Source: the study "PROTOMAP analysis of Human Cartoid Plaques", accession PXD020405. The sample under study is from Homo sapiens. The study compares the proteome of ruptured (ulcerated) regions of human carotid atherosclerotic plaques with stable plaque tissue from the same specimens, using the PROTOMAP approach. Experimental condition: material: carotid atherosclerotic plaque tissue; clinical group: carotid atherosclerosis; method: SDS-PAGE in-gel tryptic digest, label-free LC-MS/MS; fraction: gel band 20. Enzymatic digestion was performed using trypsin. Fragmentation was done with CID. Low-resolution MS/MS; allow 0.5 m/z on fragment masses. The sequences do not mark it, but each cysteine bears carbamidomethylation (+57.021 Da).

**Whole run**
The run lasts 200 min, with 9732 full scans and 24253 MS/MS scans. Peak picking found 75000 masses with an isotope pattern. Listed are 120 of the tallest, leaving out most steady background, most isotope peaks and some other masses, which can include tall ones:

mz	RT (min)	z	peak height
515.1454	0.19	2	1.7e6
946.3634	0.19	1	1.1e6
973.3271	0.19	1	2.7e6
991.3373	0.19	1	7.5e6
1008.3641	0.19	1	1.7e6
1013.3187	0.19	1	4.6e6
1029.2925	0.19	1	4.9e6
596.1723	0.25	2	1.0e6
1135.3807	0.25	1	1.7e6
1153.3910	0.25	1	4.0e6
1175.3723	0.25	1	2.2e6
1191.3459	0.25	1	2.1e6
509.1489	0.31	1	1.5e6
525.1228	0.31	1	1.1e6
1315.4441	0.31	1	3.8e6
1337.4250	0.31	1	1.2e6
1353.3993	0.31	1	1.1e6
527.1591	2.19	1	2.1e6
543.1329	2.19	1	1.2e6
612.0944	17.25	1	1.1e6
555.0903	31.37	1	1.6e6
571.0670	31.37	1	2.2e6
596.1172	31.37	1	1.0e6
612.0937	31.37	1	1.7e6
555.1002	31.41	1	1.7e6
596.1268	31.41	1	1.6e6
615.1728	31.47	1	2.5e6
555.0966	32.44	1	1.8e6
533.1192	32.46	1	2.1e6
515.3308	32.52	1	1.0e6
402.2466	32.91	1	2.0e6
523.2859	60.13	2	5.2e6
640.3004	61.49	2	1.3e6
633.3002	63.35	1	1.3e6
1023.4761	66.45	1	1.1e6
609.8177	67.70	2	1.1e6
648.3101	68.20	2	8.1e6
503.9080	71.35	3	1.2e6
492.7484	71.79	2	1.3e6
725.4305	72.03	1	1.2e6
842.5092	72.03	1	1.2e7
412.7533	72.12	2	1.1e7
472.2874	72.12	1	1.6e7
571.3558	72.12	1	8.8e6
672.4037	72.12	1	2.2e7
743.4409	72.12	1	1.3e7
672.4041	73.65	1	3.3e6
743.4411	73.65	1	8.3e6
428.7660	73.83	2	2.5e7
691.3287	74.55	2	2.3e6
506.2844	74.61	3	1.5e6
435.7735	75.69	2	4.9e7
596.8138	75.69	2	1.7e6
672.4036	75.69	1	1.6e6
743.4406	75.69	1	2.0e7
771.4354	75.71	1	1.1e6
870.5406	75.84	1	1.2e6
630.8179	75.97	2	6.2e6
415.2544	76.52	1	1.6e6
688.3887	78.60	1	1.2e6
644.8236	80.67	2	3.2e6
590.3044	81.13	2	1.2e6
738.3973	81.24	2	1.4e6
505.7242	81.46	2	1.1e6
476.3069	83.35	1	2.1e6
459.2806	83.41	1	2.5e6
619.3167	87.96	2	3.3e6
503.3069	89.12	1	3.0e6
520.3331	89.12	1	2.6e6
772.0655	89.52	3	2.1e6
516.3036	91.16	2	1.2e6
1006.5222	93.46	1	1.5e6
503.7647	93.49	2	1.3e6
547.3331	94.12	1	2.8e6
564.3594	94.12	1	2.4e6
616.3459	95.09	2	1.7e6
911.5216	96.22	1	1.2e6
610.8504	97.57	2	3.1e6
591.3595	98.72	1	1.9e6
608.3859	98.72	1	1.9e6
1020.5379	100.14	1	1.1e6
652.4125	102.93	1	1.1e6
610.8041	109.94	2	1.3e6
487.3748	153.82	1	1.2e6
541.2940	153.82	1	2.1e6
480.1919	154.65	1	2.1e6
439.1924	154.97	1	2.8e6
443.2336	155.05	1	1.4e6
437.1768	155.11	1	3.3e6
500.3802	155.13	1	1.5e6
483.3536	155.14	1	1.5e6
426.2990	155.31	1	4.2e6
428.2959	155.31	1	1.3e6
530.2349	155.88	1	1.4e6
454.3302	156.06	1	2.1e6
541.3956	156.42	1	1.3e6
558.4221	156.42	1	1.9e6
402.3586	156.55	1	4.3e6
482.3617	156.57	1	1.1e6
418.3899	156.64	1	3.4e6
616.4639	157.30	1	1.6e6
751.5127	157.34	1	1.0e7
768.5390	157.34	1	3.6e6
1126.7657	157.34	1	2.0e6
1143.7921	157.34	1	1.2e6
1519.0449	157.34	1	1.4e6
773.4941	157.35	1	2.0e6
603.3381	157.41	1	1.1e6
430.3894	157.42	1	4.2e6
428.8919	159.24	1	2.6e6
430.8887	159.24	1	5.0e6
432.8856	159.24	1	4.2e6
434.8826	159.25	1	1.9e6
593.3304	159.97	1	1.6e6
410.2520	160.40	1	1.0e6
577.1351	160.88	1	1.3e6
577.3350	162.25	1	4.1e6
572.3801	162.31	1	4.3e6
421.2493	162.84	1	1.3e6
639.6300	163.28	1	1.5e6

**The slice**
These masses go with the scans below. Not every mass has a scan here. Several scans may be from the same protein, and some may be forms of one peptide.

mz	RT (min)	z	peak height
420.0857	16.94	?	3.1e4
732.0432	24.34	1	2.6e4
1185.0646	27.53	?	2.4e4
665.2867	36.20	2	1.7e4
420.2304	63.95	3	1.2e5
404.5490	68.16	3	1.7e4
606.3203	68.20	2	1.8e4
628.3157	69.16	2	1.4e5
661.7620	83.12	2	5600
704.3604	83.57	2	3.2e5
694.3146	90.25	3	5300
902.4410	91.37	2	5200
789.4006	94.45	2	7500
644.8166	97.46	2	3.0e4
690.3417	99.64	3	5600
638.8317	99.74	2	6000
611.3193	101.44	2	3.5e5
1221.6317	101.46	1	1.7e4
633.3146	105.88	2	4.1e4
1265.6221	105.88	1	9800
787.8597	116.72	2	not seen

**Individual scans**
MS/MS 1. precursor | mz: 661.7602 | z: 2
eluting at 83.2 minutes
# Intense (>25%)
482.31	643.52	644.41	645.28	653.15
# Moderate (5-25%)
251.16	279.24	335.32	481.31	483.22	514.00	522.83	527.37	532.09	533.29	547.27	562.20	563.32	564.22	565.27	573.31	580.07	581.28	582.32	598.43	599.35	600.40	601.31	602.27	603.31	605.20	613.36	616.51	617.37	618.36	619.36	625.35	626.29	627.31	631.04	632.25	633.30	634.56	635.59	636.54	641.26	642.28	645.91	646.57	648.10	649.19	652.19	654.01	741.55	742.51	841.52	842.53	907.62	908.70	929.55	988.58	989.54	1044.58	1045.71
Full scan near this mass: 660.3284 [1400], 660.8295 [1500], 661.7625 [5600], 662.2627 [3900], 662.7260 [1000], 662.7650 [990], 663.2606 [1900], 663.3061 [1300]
Fragment ions:
mz,ion
335.32,y2 +CR
482.31,y3 +F
581.28,y4 +V
741.55,y5 +C
842.53,y6 +T
929.55,y7 +S
1044.58,y8 +D
522.83,y8++
279.24,b2 +DY
481.31,b4 +DS
841.52,b7 +TCV
988.58,b8 +F
563.32,y4-H2O
514.00,y8-H2O++
251.16,a2
653.15,precursor-H2O++
483.22,y3 M+1
1045.71,y8 M+1
Interpretation: DYDSTCVFCR - 0.99

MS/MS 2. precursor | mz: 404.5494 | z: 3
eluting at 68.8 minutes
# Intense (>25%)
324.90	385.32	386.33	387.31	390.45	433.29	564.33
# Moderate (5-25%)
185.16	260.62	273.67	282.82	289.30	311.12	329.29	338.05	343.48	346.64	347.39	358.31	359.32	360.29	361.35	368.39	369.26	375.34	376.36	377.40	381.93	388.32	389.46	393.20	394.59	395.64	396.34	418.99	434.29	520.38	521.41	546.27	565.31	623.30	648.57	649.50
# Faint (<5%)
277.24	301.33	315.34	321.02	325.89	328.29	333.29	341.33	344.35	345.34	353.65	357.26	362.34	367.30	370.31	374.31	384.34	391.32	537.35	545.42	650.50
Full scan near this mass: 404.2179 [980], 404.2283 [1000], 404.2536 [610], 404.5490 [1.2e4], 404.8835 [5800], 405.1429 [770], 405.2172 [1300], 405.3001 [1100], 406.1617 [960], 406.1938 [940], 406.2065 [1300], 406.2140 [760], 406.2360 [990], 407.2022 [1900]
Fragment ions:
mz,ion
289.30,y2 +NR
376.36,y3 +S
433.29,y4 +G
564.33,y5 +M
282.82,y5++
346.64,y6++ +Q
520.38,b5
648.57,b6 +Q
324.90,b6++
390.45,b7++ +M
418.99,b8++ +G
434.29,y4 M+1
521.41,b5 M+1
565.31,y5 M+1
649.50,b6 M+1
Interpretation: HVIGLQMGSNR - 0.99

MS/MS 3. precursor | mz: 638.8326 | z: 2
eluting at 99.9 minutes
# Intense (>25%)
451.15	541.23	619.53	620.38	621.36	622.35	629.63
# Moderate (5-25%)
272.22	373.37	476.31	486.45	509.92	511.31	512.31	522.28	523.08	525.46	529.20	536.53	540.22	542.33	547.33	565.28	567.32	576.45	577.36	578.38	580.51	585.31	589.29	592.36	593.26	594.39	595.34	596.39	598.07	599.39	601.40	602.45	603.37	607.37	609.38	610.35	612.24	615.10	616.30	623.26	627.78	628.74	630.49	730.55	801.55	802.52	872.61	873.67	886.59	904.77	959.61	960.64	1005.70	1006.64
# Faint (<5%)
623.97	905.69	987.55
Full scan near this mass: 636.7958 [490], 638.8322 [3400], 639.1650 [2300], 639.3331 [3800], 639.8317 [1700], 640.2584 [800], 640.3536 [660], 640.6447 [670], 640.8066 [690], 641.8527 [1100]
Fragment ions:
mz,ion
272.22,y2 +PR
373.37,y3 +T
486.45,y4 +I
601.40,y5 +D
730.55,y6 +E
801.55,y7 +A
872.61,y8 +A
959.61,y9 +S
476.31,b5
547.33,b6 +A
1005.70,b10
886.59,b9-H2O
987.55,b10-H2O
802.52,y7 M+1
873.67,y8 M+1
960.64,y9 M+1
Interpretation: FGLSAAEDITPR - 0.99

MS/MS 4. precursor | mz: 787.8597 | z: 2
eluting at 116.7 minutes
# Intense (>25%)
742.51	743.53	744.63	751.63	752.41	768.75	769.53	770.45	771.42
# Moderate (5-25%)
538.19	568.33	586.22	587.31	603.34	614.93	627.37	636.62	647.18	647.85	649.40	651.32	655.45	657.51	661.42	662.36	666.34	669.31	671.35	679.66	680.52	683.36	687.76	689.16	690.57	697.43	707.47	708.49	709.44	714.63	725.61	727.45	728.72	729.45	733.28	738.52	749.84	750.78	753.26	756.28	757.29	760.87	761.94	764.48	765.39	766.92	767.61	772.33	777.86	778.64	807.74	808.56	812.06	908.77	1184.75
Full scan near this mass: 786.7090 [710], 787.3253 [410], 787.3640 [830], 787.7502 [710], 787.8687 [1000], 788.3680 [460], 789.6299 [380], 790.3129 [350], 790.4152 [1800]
Fragment ions: no ion series assigned
Interpretation: no reliable match

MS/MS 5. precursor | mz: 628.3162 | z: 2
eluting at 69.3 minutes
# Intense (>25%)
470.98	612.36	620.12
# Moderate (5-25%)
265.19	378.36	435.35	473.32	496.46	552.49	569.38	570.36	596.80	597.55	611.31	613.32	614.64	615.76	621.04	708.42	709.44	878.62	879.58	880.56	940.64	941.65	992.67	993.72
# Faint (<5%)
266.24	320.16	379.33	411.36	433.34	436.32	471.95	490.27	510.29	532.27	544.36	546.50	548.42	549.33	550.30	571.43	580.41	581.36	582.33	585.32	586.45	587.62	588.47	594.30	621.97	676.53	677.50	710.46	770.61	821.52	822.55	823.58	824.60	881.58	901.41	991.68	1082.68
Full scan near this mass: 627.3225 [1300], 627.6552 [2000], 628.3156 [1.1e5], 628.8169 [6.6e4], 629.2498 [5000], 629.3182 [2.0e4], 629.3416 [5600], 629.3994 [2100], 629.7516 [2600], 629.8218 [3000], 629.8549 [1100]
Fragment ions:
mz,ion
433.34,y4
580.41,y5 +M(+15.99)
708.42,y6 +Q
821.52,y7 +L
878.62,y8 +G
991.68,y9 +I
265.19,b2 +(+27.99)-HV
378.36,b3 +I
435.35,b4 +G
548.42,b5 +L
676.53,b6 +Q
823.58,b7 +M(+15.99)
880.56,b8 +G
881.58,b8 M+1
Interpretation: (+27.99)-HVIGLQM(+15.99)GSNR - 0.85

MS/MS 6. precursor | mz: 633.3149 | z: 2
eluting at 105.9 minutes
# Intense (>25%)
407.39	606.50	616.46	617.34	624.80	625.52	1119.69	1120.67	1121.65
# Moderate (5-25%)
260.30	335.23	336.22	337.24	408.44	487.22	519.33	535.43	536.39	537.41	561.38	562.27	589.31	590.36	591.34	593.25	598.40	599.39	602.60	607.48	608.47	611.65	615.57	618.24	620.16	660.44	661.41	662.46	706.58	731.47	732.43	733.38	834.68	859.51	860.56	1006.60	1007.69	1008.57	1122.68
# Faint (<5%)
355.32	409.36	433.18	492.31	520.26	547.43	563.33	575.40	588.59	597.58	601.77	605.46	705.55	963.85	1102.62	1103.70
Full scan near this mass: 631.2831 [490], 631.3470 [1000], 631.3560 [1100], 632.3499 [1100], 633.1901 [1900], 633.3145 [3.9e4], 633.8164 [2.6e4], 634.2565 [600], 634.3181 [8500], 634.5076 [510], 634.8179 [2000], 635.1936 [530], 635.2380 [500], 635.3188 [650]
Fragment ions:
mz,ion
260.30,y2 +LK
407.39,y3 +F
535.43,y4 +Q
606.50,y5 +A
705.55,y6 +V
433.18,b3 +(+27.99)-QM(+15.99)E
561.38,b4 +Q
660.44,b5 +V
731.47,b6 +A
859.51,b7 +Q
1006.60,b8 +F
1119.69,b9 +L
1102.62,b9-NH3
624.80,precursor-H2O++
Interpretation: (+27.99)-QM(+15.99)EQVAQFLK - 0.90

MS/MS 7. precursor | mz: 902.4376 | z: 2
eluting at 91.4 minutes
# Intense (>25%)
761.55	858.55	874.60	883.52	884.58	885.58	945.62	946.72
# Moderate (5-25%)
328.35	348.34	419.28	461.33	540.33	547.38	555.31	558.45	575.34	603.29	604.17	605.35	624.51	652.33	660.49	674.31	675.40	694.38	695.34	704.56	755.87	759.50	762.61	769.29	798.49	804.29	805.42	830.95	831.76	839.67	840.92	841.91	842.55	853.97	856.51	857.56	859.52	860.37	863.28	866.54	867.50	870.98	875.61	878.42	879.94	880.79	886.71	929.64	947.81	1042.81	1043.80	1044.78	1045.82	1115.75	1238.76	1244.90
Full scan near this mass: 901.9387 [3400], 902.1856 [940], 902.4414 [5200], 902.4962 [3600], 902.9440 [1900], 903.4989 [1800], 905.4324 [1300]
Fragment ions:
mz,ion
419.28,y3 +EDR
547.38,y4 +Q
660.49,y5 +L
761.55,y6 +T
874.60,y7 +L
945.62,y8 +A
1044.78,y9 +V
1115.75,y10 +A
558.45,y10++
866.54,y15++
759.50,b7
858.55,b8 +V
929.64,b9 +A
1238.76,b12-H2O
857.56,y7-NH3 or y15-H2O++
762.61,y6 M+1
859.52,b8 M+1
875.61,y7 M+1
946.72,y8 M+1
1045.82,y9 M+1
Interpretation: AACEQQAVALTLQEDR picked at isotope +1 - 0.90

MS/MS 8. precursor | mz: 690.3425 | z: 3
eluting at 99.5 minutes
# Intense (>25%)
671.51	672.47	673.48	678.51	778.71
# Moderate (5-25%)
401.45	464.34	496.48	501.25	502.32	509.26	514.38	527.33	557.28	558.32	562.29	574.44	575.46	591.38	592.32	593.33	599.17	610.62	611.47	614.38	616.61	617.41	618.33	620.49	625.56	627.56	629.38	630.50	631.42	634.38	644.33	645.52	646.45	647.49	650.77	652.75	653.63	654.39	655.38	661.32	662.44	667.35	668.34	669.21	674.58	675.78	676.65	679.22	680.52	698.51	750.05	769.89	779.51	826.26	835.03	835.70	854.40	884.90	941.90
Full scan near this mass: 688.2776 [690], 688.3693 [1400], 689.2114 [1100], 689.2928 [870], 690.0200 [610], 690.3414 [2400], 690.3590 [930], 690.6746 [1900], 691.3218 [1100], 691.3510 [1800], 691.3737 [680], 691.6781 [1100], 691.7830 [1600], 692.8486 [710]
Fragment ions:
mz,ion
464.34,y4
611.47,y5 +M(+15.99)
698.51,y6 +S
750.05,y14++
778.71,y15++ +G
835.03,y16++ +L
884.90,y17++ +V
401.45,b4
514.38,b5 +L
496.48,b5-H2O
Interpretation: STLVLGEGATEAEISM(+15.99)TSTR - 0.50

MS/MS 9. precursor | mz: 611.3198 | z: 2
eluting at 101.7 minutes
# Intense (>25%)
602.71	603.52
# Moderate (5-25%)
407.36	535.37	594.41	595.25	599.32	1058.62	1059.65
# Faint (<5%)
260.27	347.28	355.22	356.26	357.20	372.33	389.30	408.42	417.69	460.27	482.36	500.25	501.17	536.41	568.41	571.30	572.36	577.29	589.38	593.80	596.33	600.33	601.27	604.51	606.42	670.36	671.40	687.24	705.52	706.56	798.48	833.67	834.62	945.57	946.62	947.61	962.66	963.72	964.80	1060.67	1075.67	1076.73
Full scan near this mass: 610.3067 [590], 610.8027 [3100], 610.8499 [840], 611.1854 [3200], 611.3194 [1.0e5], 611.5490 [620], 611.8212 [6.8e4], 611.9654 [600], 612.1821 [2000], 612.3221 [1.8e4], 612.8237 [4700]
Against scan 6, this peptide measures about 43.99 Da lighter. Recurring here: scan 6's y3, y4 and y6.
Fragment ions:
mz,ion
407.36,y3 +FLK
535.37,y4 +Q
705.52,y6 +VA
500.25,b4-NH3
599.32,b5-NH3
670.36,b6-NH3
1058.62,b9-NH3
602.71,precursor-H2O++
501.17,b4-NH3 M+1
671.40,b6-NH3 M+1
Interpretation: QMEQVAQFLK - 0.99

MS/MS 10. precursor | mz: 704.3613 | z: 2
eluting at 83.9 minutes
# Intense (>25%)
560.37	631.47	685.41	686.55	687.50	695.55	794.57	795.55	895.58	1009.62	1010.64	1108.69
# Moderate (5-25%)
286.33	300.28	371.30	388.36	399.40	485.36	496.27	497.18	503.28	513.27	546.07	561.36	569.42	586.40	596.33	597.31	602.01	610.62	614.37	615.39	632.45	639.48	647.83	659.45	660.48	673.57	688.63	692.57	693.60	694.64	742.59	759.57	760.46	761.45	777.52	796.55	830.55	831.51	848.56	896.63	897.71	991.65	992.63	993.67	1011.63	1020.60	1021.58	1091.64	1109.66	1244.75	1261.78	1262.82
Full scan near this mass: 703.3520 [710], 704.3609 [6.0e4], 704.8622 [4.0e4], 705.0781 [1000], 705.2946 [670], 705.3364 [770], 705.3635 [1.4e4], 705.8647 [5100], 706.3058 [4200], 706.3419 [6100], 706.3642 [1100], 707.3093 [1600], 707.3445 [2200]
Fragment ions:
mz,ion
388.36,y3 +LQK
503.28,y4 +D
560.37,y5 +G
631.47,y6 +A
794.57,y7 +Y
895.58,y8 +T
1009.62,y9 +N
1108.69,y10 +V
300.28,b3 +LGE
399.40,b4 +V
513.27,b5 +N
614.37,b6 +T
777.52,b7 +Y
848.56,b8 +A
1020.60,b10 +GD
1261.78,b12 +LQ
991.65,y9-H2O
1091.64,y10-NH3
546.07,y10-H2O++
496.27,b5-NH3
596.33,b6-H2O
597.31,b6-NH3
759.57,b7-H2O
830.55,b8-H2O
831.51,b8-NH3
1244.75,b12-NH3
586.40,a6
371.30,a4 or y3-NH3
695.55,precursor-H2O++
561.36,y5 M+1
615.39,b6 M+1
632.45,y6 M+1
795.55,y7 M+1
896.63,y8 M+1
1010.64,y9 M+1
1021.58,b10 M+1
1109.66,y10 M+1
1262.82,b12 M+1
Interpretation: LGEVNTYAGDLQK - 0.99

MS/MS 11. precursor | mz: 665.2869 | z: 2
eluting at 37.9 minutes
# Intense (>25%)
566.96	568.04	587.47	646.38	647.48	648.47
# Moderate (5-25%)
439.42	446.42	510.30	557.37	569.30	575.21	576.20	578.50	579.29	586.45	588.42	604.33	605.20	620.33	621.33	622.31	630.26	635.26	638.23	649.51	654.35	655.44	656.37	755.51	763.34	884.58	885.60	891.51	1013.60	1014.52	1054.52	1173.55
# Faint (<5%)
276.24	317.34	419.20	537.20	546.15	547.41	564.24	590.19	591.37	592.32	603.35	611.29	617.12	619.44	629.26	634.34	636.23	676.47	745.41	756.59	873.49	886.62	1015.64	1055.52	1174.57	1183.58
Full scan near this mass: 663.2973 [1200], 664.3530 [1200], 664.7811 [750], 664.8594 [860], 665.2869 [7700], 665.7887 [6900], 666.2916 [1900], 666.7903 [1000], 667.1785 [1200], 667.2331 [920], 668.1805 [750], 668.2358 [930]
Fragment ions:
mz,ion
276.24,y2 +EK
439.42,y3 +Y
510.30,y4 +A
654.35,y6 +SG
755.51,y7 +T
884.58,y8 +E
1013.60,y9 +E
1173.55,y10 +C
587.47,y10++
317.34,b3 +GVC
446.42,b4 +E
575.21,b5 +E
676.47,b6 +T
763.34,b7 +S
891.51,b9 +GA
1054.52,b10 +Y
1183.58,b11 +E
578.50,y10-H2O++
557.37,b5-H2O
745.41,b7-H2O
873.49,b9-H2O
547.41,a5
656.37,precursor-H2O++
655.44,y6 M+1
756.59,y7 M+1
1014.52,y9 M+1
1055.52,b10 M+1
1174.57,y10 M+1
Interpretation: GVCEETSGAYEK - 0.99

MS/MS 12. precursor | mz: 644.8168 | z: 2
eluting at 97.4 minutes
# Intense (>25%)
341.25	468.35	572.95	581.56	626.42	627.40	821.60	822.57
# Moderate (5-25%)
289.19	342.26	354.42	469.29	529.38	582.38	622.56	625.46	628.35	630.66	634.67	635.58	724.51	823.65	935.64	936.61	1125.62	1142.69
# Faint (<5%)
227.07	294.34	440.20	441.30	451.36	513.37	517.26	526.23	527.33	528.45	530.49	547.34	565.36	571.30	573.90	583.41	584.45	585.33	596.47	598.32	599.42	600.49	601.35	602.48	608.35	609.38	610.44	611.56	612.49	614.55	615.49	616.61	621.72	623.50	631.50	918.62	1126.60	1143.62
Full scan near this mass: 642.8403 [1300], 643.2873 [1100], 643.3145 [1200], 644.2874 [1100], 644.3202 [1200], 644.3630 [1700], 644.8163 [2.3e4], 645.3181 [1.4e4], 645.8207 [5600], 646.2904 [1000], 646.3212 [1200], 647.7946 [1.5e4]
Fragment ions:
mz,ion
294.34,y2 +FK
627.40,y5 +SM(+15.99)V
724.51,y6 +P
821.60,y7 +P
935.64,y8 +N
581.56,y10++ +PE
354.42,b3 +(+27.99)-VPE
468.35,b4 +N
565.36,b5 +P
1142.69,b10
609.38,y5-H2O
918.62,y8-NH3
451.36,b4-NH3
547.34,b5-H2O
1125.62,b10-NH3
469.29,b4 M+1
628.35,y5 M+1
822.57,y7 M+1
936.61,y8 M+1
1126.60,b10-NH3 M+1
Interpretation: (+27.99)-VPENPPSM(+15.99)VFK - 0.90

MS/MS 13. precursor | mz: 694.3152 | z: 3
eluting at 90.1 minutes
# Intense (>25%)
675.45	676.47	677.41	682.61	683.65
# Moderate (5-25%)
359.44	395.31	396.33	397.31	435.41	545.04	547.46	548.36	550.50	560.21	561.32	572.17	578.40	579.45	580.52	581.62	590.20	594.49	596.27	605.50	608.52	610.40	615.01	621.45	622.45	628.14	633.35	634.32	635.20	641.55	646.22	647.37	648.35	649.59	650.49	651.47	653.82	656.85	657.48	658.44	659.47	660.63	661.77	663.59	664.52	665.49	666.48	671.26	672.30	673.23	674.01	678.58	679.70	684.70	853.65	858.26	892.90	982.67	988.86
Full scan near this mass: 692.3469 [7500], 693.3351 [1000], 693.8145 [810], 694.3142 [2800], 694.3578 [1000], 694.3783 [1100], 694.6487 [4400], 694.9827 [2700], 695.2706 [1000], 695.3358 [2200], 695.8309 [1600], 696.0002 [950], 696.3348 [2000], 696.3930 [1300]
Fragment ions:
mz,ion
596.27,y6
545.04,b5
658.44,b6 +L
550.50,b10++
615.01,b11++ +E
650.49,b12++ +A
858.26,b16++ or a8
Interpretation: NSVDELNNNVEAVSQTSSSS - 0.80

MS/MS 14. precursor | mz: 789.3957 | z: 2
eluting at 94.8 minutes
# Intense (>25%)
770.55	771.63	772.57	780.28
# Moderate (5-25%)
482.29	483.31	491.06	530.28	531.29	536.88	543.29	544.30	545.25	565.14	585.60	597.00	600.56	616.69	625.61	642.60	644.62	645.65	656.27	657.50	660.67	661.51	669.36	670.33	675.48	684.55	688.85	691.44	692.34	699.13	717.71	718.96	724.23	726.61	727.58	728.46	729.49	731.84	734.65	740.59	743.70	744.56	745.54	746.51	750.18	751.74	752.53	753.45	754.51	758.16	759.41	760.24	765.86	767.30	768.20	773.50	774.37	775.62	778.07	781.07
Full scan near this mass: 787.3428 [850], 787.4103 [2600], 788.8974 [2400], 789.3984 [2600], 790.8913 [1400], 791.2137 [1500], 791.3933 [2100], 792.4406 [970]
Fragment ions: no ion series assigned
Interpretation: unassigned

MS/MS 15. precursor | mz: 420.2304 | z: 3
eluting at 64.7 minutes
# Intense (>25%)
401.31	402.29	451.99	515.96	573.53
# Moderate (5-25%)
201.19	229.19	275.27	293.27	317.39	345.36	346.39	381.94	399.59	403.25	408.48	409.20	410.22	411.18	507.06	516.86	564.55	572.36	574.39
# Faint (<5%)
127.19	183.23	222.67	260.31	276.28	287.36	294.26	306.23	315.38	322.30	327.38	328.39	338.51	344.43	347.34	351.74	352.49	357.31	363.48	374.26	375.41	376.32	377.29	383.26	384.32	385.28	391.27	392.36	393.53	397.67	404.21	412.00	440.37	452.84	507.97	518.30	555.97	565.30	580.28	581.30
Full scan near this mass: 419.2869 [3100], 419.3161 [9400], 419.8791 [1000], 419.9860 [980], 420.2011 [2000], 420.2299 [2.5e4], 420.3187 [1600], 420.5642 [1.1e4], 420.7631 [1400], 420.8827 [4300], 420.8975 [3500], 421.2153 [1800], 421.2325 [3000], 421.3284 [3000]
Fragment ions:
mz,ion
402.29,y3 +NLR
408.48,y7++
515.96,y9++ +SQ
229.19,b2 +EV
572.36,b5 +SQK
507.06,y9-H2O++
201.19,a2
Interpretation: EVSQKIGDNLR - 0.99

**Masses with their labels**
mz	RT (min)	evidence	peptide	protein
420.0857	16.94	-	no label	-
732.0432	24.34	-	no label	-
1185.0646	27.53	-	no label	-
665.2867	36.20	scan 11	GVCEETSGAYEK	AMBP
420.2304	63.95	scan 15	EVSQKIGDNLR	APOA4
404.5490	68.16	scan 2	HVIGLQMGSNR	TAGLN
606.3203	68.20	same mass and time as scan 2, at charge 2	HVIGLQMGSNR	TAGLN
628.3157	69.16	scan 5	(+27.99)-HVIGLQM(+15.99)GSNR	TAGLN
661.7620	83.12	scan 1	DYDSTCVFCR	HINT3
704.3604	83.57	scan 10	LGEVNTYAGDLQK	APOA4
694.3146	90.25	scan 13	NSVDELNNNVEAVSQTSSSS (uncertain)	FGB, if the peptide is right
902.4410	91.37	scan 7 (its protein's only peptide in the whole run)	AACEQQAVALTLQEDR picked at isotope +1	PAXX (rests on one peptide)
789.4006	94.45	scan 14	no label	-
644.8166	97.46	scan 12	(+27.99)-VPENPPSM(+15.99)VFK	TAGLN
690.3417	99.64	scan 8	STLVLGEGATEAEISM(+15.99)TSTR (only a guess)	AMBP, if the peptide is right
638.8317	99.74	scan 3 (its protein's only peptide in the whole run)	FGLSAAEDITPR	PAXX (rests on one peptide)
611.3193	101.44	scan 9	QMEQVAQFLK	TAGLN
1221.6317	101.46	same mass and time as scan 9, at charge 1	QMEQVAQFLK	TAGLN
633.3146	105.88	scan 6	(+27.99)-QM(+15.99)EQVAQFLK	TAGLN
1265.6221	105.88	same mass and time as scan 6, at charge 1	(+27.99)-QM(+15.99)EQVAQFLK	TAGLN
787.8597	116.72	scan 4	no label	-

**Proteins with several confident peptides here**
- Scans 2, 5, 6, 9 and 12: 3 peptides of Transgelin (TAGLN, Q01995). These scans cover residues 79-99 and 173-183 of its 201 residues.
- Scans 3 and 7: 2 peptides of Protein PAXX (PAXX, Q9BUH6). These scans cover residues 64-75 and 78-93 of its 204 residues.
- Scans 10 and 15: 2 peptides of Apolipoprotein A-IV (APOA4, P06727). These scans cover residues 66-78 and 119-129 of its 396 residues.